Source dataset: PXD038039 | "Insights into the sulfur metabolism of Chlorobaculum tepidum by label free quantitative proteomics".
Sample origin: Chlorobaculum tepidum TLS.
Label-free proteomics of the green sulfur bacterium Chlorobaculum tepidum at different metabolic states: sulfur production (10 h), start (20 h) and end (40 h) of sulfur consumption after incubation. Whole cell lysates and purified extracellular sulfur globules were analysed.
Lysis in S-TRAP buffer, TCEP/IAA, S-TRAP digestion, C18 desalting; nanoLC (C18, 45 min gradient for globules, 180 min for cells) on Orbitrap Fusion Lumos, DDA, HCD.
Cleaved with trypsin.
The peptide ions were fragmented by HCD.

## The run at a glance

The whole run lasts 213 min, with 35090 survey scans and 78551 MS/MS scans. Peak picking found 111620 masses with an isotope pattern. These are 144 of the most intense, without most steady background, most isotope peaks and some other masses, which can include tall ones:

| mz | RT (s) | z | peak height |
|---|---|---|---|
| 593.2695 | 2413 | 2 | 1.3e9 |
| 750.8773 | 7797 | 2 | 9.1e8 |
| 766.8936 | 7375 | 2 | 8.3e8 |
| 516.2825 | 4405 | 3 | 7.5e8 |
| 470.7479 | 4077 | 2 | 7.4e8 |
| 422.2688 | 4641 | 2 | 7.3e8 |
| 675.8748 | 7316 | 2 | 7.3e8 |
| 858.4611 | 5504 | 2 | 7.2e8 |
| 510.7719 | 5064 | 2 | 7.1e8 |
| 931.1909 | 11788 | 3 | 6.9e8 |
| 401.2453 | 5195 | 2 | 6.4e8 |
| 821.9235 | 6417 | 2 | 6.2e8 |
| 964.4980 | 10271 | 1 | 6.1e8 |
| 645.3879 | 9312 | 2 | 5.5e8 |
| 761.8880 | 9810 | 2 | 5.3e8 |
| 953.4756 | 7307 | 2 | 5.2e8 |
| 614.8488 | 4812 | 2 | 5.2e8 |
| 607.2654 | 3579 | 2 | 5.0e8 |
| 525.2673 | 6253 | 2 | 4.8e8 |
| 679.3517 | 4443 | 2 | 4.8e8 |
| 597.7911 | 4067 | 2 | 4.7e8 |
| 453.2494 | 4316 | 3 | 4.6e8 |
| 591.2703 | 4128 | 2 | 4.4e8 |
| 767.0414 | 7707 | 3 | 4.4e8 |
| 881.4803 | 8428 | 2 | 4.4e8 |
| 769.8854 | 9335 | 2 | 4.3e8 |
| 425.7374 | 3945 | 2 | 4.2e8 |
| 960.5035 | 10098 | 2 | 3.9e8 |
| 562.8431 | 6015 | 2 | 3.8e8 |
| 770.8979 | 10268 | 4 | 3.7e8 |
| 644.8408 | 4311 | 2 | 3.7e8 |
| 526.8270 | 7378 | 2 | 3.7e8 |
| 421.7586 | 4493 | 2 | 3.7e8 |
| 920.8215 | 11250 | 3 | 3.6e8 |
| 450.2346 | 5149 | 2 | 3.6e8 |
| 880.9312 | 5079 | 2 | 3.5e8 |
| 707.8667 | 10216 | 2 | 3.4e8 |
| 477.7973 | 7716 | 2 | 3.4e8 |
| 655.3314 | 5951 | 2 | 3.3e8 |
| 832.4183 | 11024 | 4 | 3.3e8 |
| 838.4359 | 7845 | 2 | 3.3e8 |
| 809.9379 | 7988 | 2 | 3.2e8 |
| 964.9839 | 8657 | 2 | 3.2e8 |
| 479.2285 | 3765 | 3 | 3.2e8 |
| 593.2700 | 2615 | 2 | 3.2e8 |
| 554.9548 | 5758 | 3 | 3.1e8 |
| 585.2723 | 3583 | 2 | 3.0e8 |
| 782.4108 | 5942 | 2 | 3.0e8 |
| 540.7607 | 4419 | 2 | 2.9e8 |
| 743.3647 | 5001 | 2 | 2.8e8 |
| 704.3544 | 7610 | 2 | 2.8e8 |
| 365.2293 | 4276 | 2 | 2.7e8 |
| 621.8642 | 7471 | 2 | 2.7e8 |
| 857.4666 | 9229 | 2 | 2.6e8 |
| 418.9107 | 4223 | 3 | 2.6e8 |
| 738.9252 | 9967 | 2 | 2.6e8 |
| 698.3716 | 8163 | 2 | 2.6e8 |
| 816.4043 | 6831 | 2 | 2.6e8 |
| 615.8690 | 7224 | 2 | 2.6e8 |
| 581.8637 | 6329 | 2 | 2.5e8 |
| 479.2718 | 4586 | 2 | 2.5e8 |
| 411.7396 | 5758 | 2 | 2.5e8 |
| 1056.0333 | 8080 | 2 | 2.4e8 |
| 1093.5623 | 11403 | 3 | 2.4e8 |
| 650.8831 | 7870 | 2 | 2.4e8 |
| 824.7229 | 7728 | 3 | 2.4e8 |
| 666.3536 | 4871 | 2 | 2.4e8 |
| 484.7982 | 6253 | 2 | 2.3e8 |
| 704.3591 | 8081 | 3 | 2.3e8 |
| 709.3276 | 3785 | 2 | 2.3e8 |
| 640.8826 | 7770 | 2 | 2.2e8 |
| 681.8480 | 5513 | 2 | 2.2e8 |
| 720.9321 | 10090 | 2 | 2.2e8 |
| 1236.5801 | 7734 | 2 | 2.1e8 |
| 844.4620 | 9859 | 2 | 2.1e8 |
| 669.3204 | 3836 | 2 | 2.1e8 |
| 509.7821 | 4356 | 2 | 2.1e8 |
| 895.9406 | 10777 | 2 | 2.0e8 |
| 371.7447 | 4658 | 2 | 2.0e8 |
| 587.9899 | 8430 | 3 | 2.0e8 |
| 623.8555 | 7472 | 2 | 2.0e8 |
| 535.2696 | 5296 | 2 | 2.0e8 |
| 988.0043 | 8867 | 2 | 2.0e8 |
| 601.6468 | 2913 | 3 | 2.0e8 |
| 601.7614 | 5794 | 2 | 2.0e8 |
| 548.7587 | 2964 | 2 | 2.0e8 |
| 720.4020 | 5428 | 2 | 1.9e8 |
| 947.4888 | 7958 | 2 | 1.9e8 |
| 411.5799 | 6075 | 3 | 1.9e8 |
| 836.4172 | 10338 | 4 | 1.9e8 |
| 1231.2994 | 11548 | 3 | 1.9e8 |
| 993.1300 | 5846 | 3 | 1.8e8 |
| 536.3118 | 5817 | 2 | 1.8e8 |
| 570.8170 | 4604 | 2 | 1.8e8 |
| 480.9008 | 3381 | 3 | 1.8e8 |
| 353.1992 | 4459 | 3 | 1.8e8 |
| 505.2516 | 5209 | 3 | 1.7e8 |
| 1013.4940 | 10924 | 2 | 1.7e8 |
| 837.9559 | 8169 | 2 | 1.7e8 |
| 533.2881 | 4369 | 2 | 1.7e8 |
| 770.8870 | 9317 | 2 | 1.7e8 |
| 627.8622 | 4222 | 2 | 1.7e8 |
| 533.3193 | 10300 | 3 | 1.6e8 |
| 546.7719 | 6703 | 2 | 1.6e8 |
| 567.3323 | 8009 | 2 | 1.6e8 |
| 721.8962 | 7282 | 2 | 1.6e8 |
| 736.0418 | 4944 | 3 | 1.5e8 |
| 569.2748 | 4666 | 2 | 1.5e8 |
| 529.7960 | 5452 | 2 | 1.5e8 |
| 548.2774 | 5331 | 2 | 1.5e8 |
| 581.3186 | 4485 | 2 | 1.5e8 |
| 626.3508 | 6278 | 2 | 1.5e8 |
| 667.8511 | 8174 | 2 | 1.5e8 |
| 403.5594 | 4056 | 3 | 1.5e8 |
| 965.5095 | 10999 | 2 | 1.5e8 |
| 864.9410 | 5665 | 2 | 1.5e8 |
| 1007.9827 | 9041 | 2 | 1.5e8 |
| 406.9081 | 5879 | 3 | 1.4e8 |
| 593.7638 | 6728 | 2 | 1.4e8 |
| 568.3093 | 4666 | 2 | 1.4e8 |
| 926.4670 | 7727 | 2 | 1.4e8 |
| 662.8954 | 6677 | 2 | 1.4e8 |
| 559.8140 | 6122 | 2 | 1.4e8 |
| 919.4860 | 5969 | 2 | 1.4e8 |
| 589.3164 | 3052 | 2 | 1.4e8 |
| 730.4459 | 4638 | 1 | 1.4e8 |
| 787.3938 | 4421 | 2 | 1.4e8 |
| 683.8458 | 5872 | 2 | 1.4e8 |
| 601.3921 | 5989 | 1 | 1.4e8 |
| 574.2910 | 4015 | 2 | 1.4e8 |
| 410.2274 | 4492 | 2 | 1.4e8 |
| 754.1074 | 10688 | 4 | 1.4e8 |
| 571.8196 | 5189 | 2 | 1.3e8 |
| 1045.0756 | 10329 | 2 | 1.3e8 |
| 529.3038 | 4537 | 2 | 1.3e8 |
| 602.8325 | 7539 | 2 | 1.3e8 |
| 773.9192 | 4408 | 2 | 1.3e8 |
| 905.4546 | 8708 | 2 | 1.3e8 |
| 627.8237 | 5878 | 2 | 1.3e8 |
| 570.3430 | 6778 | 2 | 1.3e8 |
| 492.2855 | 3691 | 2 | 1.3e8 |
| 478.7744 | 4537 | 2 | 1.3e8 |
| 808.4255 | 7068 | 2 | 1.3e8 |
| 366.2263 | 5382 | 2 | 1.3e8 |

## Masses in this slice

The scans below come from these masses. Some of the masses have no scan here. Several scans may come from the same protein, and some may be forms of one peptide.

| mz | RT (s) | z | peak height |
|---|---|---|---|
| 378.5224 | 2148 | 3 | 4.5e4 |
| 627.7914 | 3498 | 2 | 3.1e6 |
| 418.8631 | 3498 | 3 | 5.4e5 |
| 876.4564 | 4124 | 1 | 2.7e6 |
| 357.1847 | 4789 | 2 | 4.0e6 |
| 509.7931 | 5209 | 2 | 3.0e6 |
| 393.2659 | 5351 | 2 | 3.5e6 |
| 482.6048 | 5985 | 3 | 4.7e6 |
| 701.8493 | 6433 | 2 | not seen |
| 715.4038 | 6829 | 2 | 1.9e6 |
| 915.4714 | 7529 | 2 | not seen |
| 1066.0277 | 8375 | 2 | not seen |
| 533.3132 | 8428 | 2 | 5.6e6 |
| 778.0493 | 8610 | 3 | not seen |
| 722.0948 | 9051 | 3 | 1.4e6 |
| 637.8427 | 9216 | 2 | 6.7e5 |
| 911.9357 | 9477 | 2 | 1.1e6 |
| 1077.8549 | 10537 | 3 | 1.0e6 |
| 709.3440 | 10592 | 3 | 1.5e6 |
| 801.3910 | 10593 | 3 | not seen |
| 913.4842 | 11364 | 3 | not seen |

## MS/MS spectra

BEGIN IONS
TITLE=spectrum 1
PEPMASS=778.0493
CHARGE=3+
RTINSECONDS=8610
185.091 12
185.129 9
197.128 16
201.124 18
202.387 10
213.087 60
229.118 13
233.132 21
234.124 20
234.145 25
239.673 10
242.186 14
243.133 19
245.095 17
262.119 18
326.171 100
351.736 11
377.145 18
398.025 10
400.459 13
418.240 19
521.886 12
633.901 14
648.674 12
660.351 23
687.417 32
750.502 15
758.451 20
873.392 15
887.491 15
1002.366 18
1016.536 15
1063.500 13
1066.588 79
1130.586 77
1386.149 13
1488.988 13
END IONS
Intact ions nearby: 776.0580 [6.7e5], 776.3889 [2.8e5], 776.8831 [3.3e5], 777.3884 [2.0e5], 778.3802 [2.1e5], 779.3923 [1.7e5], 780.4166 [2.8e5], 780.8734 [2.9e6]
Peak identities: {"y7+": 687.417, "y8+": 758.451, "y4+": 418.240, "y9+": 887.491, "y10+": 1016.536}
Proposed peptide: GMSPAESAAKEAWEEAGIVGSVR 0.60
From: Nudix/MutT family protein (CT0729, Q8KEG0), if the peptide is right

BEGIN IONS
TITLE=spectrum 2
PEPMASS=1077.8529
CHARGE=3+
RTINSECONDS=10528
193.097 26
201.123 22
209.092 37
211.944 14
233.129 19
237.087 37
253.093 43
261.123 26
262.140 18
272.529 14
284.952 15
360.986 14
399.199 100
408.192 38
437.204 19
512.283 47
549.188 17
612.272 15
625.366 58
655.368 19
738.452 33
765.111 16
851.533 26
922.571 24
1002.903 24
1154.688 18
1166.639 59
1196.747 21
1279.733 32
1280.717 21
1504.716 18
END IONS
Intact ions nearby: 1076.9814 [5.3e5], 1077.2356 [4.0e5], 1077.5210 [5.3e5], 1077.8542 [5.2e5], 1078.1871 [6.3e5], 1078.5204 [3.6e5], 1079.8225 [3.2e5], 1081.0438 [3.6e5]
Peak identities: no ion series assigned
Proposed peptide: unidentified

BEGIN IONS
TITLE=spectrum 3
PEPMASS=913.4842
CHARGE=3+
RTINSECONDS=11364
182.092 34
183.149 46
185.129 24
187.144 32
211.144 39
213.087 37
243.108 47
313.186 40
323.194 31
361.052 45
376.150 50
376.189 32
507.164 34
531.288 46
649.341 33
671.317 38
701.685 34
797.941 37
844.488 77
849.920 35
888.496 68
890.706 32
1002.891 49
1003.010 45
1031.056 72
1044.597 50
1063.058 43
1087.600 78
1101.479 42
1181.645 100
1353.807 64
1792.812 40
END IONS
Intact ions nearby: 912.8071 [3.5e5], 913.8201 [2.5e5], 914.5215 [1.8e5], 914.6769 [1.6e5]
Peak identities: no ion series assigned
Proposed peptide: unassigned

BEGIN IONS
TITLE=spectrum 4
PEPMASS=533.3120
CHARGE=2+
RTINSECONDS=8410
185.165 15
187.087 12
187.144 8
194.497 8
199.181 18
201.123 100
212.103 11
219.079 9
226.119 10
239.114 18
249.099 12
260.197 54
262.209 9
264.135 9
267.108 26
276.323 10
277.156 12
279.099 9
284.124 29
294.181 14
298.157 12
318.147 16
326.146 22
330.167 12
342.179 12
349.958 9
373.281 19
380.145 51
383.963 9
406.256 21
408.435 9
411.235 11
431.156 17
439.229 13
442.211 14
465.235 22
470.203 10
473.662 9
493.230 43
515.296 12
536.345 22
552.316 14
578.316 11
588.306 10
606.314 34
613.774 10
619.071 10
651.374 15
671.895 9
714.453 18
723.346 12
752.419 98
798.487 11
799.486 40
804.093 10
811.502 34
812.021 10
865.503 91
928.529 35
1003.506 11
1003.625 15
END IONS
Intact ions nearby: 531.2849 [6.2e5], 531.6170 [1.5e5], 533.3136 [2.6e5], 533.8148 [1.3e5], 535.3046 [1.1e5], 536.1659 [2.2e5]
Peak identities: {"b2+": 201.123, "y6+": 752.419, "y7+": 865.503, "y2+": 260.197, "TDY internal": 380.145, "ITDY internal": 493.230, "y4+": 536.345, "y3+": 373.281, "y5+": 651.374, "ITD internal": 330.167}
Proposed peptide: SLITDYLIK 0.99
From: Nudix/MutT family protein (CT0729, Q8KEG0)

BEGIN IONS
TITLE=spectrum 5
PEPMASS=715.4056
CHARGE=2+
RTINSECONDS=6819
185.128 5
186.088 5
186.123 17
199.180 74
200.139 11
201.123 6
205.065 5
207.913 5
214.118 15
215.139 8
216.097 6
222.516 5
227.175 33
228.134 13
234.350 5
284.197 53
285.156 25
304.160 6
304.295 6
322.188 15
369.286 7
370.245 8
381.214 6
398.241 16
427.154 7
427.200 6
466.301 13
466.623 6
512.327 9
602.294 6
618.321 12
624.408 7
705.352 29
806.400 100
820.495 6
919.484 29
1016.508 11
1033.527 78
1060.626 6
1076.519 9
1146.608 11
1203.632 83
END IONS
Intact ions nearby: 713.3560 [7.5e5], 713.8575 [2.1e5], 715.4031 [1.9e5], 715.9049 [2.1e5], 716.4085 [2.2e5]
Peak identities: {"y7+": 806.400, "y11+": 1203.632, "y9+": 1033.527, "a2+": 199.180, "b3+": 284.197, "b2+": 227.175, "y8+": 919.484, "y6+": 705.352, "GLN internal": 285.156, "IGLN internal": 398.241, "LN internal": 228.134, "y5+": 618.321, "LN-CO internal": 200.139, "y10+": 1146.608, "y9-NH3+": 1016.508, "IT internal": 215.139, "b6+": 624.408, "SQ internal": 216.097, "y2+": 304.160}
Proposed peptide: IIGLNITSSQVER 0.99
From: Methyltransferase, putative (CT0383, Q8KFE4)

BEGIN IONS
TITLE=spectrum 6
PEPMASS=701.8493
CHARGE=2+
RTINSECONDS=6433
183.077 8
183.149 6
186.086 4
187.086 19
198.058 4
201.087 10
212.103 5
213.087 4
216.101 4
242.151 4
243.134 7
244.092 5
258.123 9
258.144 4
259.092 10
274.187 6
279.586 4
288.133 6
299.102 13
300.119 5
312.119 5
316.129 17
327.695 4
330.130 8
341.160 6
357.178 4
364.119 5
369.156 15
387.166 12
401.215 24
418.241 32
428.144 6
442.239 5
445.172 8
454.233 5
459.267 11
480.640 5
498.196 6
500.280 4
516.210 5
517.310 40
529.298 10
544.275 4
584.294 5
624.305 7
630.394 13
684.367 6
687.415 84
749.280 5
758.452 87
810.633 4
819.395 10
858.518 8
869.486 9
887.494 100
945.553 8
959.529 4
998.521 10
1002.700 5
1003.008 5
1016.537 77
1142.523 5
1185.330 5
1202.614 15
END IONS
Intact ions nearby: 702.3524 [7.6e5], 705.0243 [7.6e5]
Peak identities: {"y9+": 887.494, "y8+": 758.452, "y7+": 687.415, "y10+": 1016.537, "y5+": 517.310, "y4+": 418.241, "y4-NH3+": 401.215, "WE internal": 316.129, "y11+": 1202.614, "b3-H2O+": 369.156, "y6+": 630.394, "b3+": 387.166, "b2+": 201.087, "y10-H2O+": 998.521, "EE internal": 259.092, "y9-H2O+": 869.486, "AW internal": 258.123, "WEE internal": 445.172, "b2-H2O+": 183.077, "EEA internal": 330.130, "b4-H2O+": 498.196, "y2+": 274.187, "WE-CO internal": 288.133, "b4+": 516.210, "EEA-H2O internal": 312.119, "AGI internal": 242.151, "y5-NH3+": 500.280}
Proposed peptide: EAWEEAGIVGSVR 0.99
From: Nudix/MutT family protein (CT0729, Q8KEG0)

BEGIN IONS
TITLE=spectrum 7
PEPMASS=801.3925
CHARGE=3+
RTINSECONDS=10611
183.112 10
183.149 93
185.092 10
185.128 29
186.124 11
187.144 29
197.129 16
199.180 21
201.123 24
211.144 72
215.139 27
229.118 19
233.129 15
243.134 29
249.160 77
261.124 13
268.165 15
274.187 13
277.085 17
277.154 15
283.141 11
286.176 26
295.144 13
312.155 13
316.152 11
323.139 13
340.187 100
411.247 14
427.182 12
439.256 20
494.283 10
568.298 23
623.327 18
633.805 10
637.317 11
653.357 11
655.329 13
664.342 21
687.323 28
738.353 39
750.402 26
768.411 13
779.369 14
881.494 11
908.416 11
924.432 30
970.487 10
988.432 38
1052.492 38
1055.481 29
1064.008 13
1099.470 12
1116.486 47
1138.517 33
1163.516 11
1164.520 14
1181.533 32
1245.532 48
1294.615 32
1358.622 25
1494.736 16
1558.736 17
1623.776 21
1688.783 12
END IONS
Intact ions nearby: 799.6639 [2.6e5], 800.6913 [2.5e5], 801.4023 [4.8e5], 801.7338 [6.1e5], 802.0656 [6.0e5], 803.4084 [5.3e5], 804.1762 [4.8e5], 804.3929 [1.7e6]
Peak identities: {"PLE internal": 340.187, "a2+": 249.160, "y9+": 1245.532, "y8+": 1116.486, "y6-CH4SO+": 738.353, "y7+": 988.432, "y8-CH4SO+": 1052.492, "y10-CH4SO+": 1294.615, "y9-CH4SO+": 1181.533, "y7-CH4SO+": 924.432, "y5+": 687.323, "y10+": 1358.622, "PLEVE internal": 568.298, "y13-CH4SO+": 1623.776, "PLEV internal": 439.256, "y5-CH4SO+": 623.327, "y12+": 1558.736, "y12-CH4SO+": 1494.736, "b2+": 277.154, "y3+": 411.247, "PLEVES internal": 655.329, "y2+": 274.187, "y8-NH3+": 1099.470, "VES internal": 316.152, "y4-CH4SO+": 494.283}
Proposed peptide: IYPLEVESLLEQWDEM(ox)HVR 0.99
From: Nudix/MutT family protein (CT0729, Q8KEG0)
Probably co-isolated: ALTLYGKDPLKM(ox)FEDVFNER [z=3] - b2+ 185.128, b3+ 286.176, y5+ 664.342, y6+ 779.369, y7+ 908.416, y8+ 1055.481

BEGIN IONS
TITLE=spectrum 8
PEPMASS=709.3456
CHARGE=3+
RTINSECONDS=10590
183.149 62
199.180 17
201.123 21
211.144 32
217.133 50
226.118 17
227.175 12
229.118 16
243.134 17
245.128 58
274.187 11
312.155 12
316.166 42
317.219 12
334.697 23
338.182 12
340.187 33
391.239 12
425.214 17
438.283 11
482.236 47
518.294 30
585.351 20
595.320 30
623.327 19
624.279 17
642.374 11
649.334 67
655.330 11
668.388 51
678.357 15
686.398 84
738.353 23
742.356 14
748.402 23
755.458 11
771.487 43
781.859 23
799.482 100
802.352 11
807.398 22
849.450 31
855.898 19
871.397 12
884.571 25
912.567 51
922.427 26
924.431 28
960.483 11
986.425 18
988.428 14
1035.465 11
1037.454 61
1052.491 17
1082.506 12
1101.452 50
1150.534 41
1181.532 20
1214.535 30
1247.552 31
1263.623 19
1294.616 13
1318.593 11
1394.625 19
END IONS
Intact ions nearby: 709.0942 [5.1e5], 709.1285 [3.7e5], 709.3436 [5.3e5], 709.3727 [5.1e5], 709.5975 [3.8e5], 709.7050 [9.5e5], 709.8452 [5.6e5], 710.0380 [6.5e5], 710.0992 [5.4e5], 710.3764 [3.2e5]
Peak identities: {"a2+": 183.149, "b3+": 340.187, "b2+": 211.144, "y7-CH4SO+": 924.431, "y6-CH4SO+": 738.353, "y9-CH4SO+": 1181.532, "y5-CH4SO+": 623.327, "y8-CH4SO+": 1052.491, "y7+": 988.428, "y10-CH4SO+": 1294.616, "b6+": 655.330, "y2+": 274.187, "y6+": 802.352}
Proposed peptide: PLEVESLLEQWDEM(ox)HVR 0.55
From: Nudix/MutT family protein (CT0729, Q8KEG0), if the peptide is right

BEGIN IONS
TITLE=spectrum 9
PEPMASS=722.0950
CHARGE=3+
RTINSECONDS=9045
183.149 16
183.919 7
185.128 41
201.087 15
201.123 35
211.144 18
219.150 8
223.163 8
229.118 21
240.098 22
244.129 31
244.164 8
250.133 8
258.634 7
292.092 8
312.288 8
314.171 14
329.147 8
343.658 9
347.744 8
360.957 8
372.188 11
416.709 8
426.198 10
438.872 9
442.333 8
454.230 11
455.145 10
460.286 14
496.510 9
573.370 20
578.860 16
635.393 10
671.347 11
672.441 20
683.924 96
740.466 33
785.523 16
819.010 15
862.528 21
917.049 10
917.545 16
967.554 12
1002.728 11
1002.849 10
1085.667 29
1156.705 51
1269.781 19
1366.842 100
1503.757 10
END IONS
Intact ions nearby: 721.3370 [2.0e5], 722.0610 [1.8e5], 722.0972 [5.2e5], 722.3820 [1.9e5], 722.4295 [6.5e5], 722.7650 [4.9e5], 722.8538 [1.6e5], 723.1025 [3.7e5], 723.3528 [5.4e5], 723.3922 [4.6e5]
Peak identities: {"y13+": 1366.842, "y13++": 683.924, "y11+": 1156.705, "b2+": 185.128, "y14++": 740.466, "DK internal": 244.129, "y10+": 1085.667, "y5+": 573.370, "y6+": 672.441, "y12+": 1269.781, "LP internal": 211.144, "LP-CO internal": 183.149, "y18-NH3++": 917.545, "y7+": 785.523, "y11++": 578.860, "AE internal": 201.087, "b3+": 314.171, "y4+": 460.286, "QSGV internal": 372.188, "PIAGD internal": 454.230, "y18-H2O++": 917.049, "y12++": 635.393, "AEQ internal": 329.147}
Proposed peptide: IAEQSGVLPIAGDKIVLITAR 0.99
From: Nudix/MutT family protein (CT0729, Q8KEG0)

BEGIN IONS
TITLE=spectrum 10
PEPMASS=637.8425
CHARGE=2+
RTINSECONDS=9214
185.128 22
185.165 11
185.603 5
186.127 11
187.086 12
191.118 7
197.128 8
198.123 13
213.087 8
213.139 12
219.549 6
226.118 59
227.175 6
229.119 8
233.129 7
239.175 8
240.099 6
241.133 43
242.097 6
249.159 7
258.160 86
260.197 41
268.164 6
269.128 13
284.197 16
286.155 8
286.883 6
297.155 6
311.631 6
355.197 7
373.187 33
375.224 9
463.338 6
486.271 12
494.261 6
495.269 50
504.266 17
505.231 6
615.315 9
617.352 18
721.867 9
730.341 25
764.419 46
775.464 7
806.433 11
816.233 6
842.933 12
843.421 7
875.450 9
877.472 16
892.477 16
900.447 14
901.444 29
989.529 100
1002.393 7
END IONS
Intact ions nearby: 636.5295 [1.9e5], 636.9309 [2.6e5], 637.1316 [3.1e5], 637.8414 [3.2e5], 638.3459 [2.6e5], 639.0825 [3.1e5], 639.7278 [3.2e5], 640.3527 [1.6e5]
Peak identities: {"y8+": 989.529, "a2+": 258.160, "PQ internal": 226.118, "y8++": 495.269, "y6+": 764.419, "y2+": 260.197, "PQF internal": 373.187, "PQFIED internal": 730.341, "y5+": 617.352, "y4+": 504.266, "y7+": 892.477, "PQ-CO internal": 198.123, "PQFI internal": 486.271, "PQFIE internal": 615.315, "y7-NH3+": 875.450, "y3+": 375.224, "DL internal": 229.119, "VP internal": 197.128, "b2+": 286.155, "FIED internal": 505.231}
Proposed peptide: WVPQFIEDLK 0.99
From: Cytoplasmic chaperone TorD family protein (CT0493, Q8KF39)

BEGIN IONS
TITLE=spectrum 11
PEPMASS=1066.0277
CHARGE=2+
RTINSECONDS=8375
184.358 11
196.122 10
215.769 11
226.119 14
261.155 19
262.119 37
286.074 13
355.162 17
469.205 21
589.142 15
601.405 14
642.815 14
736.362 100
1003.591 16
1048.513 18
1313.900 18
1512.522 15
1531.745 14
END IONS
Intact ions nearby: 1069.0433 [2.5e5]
Peak identities: {"y6+": 736.362, "b2+": 262.119, "PQEN internal": 469.205, "y2+": 261.155, "PQE internal": 355.162, "y12+": 1531.745, "PQ internal": 226.119}
Proposed peptide: FNIPQENYYLIPSYQNK 0.90
From: Methyltransferase, putative (CT0383, Q8KFE4)

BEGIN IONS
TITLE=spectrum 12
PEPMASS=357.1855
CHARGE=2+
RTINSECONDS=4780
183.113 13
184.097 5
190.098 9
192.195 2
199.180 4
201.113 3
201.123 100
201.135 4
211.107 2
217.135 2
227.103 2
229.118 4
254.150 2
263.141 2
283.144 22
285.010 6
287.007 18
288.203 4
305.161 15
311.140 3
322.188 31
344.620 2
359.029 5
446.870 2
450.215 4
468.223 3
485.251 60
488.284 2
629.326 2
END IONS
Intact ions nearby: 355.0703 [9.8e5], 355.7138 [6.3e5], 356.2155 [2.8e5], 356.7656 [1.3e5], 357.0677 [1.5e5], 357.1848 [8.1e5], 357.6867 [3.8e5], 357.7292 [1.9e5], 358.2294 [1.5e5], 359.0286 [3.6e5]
Peak identities: no ion series assigned
Proposed peptide: unidentified

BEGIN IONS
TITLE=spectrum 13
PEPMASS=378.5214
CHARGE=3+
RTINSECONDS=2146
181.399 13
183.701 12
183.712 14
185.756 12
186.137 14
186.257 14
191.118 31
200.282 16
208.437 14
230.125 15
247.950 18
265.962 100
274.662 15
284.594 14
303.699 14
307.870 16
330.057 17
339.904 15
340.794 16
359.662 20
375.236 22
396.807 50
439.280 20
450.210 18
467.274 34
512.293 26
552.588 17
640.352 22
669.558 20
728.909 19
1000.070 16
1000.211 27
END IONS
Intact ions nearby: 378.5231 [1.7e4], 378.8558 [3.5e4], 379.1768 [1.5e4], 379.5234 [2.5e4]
Peak identities: {"a2+": 191.118, "y4+": 512.293, "y3+": 375.236, "y5+": 640.352}
Proposed peptide: AFM(ox)QQHVTR 0.55
From: Cytoplasmic chaperone TorD family protein (CT0493, Q8KF39), if the peptide is right

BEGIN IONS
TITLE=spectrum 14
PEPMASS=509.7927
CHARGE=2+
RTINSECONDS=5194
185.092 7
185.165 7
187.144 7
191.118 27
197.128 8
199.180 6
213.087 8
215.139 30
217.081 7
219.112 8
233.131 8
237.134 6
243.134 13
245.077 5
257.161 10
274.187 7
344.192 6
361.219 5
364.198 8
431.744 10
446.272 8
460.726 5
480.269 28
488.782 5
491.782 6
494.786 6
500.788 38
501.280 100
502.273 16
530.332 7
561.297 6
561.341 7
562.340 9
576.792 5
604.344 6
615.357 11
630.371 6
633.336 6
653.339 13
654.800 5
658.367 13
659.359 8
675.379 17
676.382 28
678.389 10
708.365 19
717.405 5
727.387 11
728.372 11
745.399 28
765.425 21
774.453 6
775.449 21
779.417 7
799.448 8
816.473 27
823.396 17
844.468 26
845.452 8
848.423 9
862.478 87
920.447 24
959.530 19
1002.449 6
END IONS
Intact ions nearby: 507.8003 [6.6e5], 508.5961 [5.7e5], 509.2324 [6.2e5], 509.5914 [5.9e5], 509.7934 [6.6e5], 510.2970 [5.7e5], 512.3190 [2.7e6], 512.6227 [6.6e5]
Peak identities: {"precursor-NH3++": 501.280, "y8+": 862.478, "precursor-H2O++": 500.788, "b7+": 745.399, "a8+": 816.473, "b8+": 844.468, "y7+": 765.425, "b6+": 658.367, "b7-H2O+": 727.387, "b7-NH3+": 728.372, "y6+": 678.389, "y2-NH3+": 257.161, "y8++": 431.744, "b7-H2O++": 364.198, "y8-NH3+": 845.452, "PS internal": 185.092, "y2+": 274.187, "b2-NH3+": 237.134, "a6+": 630.371, "y3-NH3+": 344.192, "y5-NH3+": 604.344, "y3+": 361.219, "a7+": 717.405}
Proposed peptide: RPSGIFSVR 0.99
From: Nudix/MutT family protein (CT0729, Q8KEG0)

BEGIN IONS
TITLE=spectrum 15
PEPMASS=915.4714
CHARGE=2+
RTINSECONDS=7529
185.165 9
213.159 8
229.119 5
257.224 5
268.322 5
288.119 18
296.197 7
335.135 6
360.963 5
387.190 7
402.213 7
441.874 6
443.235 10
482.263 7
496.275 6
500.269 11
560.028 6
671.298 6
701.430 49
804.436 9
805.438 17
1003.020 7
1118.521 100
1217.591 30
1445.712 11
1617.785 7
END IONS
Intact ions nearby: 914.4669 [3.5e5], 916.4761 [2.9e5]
Peak identities: {"y10+": 1118.521, "y11+": 1217.591, "TAD internal": 288.119, "y13+": 1445.712, "b5+": 500.269, "a2+": 185.165, "b2+": 213.159, "y3-NH3+": 402.213, "b5-H2O+": 482.263, "b3-H2O+": 296.197, "VTAD internal": 387.190, "y15+": 1617.785, "DI internal": 229.119}
Proposed peptide: LVTADIVPTENSGNPFR 0.90
From: Methyltransferase, putative (CT0383, Q8KFE4)

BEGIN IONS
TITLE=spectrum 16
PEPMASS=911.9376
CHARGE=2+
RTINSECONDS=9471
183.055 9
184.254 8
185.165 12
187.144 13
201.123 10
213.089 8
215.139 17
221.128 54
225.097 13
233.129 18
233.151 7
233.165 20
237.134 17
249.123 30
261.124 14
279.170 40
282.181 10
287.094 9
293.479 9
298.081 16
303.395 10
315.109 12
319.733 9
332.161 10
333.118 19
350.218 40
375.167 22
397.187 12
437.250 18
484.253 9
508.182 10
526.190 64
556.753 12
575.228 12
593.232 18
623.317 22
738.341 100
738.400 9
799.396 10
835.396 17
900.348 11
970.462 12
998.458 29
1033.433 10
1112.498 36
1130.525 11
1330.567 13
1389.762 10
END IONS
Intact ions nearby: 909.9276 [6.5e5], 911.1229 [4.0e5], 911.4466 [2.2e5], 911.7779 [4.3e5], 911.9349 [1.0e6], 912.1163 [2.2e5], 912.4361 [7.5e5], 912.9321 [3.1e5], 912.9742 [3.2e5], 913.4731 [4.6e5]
Peak identities: no ion series assigned
Proposed peptide: unassigned

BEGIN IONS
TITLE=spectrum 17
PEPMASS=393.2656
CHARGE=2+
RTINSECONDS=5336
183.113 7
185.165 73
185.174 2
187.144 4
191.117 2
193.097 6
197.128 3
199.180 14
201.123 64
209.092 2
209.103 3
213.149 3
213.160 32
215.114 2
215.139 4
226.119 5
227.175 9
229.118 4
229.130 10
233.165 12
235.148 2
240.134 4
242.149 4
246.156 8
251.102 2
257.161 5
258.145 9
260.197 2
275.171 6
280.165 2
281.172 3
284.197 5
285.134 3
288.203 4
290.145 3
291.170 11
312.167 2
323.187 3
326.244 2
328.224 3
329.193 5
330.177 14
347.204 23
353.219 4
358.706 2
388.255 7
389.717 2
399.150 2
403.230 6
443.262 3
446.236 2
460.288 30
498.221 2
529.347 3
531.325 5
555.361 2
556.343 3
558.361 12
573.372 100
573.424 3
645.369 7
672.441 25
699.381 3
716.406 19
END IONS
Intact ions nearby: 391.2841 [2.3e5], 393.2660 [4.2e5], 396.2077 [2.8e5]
Compared with scan 9, the neutral mass is about 1378.75 Da lighter. Recurring here: scan 9's y4+, y5+ and y6+.
Peak identities: {"y5+": 573.372, "a2+": 185.165, "b2+": 213.160, "y4+": 460.288, "y6+": 672.441, "y3+": 347.204, "LI-CO internal": 199.180, "y3-NH3+": 330.177, "y2-NH3+": 229.130, "LI internal": 227.175, "y2+": 246.156, "y3-H2O+": 329.193, "IT internal": 215.139, "IT-CO internal": 187.144, "y4-NH3+": 443.262, "IT-H2O internal": 197.128, "LIT internal": 328.224, "y5-NH3+": 556.343, "b3+": 326.244, "y5-H2O+": 555.361}
Proposed peptide: IVLITAR 0.99
From: Nudix/MutT family protein (CT0729, Q8KEG0)
Probably co-isolated: FLTVANKLDR [z=3] - y2+ 290.145, y3+ 403.230, y4+ 531.325, y5+ 645.369, y6+ 716.406

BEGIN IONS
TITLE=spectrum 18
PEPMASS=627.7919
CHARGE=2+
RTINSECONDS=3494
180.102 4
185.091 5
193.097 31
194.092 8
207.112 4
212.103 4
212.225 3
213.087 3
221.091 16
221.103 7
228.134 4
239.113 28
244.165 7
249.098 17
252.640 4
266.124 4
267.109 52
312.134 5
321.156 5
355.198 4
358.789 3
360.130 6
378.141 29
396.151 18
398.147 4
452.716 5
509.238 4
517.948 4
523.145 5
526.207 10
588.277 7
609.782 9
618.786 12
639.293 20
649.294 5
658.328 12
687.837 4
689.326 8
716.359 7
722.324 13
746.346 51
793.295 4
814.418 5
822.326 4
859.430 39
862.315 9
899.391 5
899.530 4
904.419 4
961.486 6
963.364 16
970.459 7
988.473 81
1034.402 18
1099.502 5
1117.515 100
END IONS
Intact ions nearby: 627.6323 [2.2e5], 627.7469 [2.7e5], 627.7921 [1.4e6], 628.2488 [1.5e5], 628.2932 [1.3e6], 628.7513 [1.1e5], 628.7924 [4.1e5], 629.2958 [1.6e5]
Peak identities: {"y9+": 1117.515, "y8+": 988.473, "b2+": 267.109, "y6+": 746.346, "y7+": 859.430, "b3-H2O+": 378.141, "a2+": 239.113, "b3+": 396.151, "b2-H2O+": 249.098, "precursor-H2O++": 618.786, "y5+": 689.326, "y4+": 588.277, "y8-H2O+": 970.459, "y2-NH3+": 321.156, "y9-H2O+": 1099.502, "b8-H2O+": 899.391, "b6-H2O+": 649.294, "b4+": 509.238}
Proposed peptide: HEEIGTYSYR 0.99
From: Nudix/MutT family protein (CT0729, Q8KEG0)
Probably co-isolated: MEHQIPVNDTSQEQPK [z=3] - y2+ 244.165, b3+ 398.147, b4+ 526.207, b5+ 639.293, y6+ 716.359

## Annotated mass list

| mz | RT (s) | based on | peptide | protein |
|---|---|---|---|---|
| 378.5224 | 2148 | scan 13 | AFM(ox)QQHVTR (uncertain) | Cytoplasmic chaperone TorD family protein (Q8KF39), if the peptide is right |
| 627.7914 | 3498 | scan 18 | HEEIGTYSYR | Nudix/MutT family protein (Q8KEG0) |
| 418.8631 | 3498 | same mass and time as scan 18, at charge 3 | HEEIGTYSYR | Nudix/MutT family protein (Q8KEG0) |
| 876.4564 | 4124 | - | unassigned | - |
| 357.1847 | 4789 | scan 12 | unassigned | - |
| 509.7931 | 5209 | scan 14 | RPSGIFSVR | Nudix/MutT family protein (Q8KEG0) |
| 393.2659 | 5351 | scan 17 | IVLITAR | Nudix/MutT family protein (Q8KEG0) |
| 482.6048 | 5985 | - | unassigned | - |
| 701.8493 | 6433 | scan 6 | EAWEEAGIVGSVR | Nudix/MutT family protein (Q8KEG0) |
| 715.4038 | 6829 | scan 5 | IIGLNITSSQVER | Methyltransferase, putative (Q8KFE4) |
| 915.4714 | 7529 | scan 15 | LVTADIVPTENSGNPFR | Methyltransferase, putative (Q8KFE4) |
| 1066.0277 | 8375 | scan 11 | FNIPQENYYLIPSYQNK | Methyltransferase, putative (Q8KFE4) |
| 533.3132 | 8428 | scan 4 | SLITDYLIK | Nudix/MutT family protein (Q8KEG0) |
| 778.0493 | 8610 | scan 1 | GMSPAESAAKEAWEEAGIVGSVR (uncertain) | Nudix/MutT family protein (Q8KEG0), if the peptide is right |
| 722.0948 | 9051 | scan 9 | IAEQSGVLPIAGDKIVLITAR | Nudix/MutT family protein (Q8KEG0) |
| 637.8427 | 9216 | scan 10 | WVPQFIEDLK | Cytoplasmic chaperone TorD family protein (Q8KF39) |
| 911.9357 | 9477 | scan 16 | unassigned | - |
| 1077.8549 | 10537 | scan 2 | unassigned | - |
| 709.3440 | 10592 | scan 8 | PLEVESLLEQWDEM(ox)HVR (uncertain) | Nudix/MutT family protein (Q8KEG0), if the peptide is right |
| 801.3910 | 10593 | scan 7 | IYPLEVESLLEQWDEM(ox)HVR | Nudix/MutT family protein (Q8KEG0) |
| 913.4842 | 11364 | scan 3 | unassigned | - |

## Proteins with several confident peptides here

- Scans 4, 6, 7, 9, 14, 17 and 18: 7 peptides of Nudix/MutT family protein (CT0729, Q8KEG0). These scans cover residues 8-28, 53-103 and 124-132 of its 136 residues. Scans 1 and 8 may belong here too.
- Scans 5, 11 and 15: 3 peptides of Methyltransferase, putative (CT0383, Q8KFE4). These scans cover residues 101-113, 176-192 and 207-223 of its 292 residues.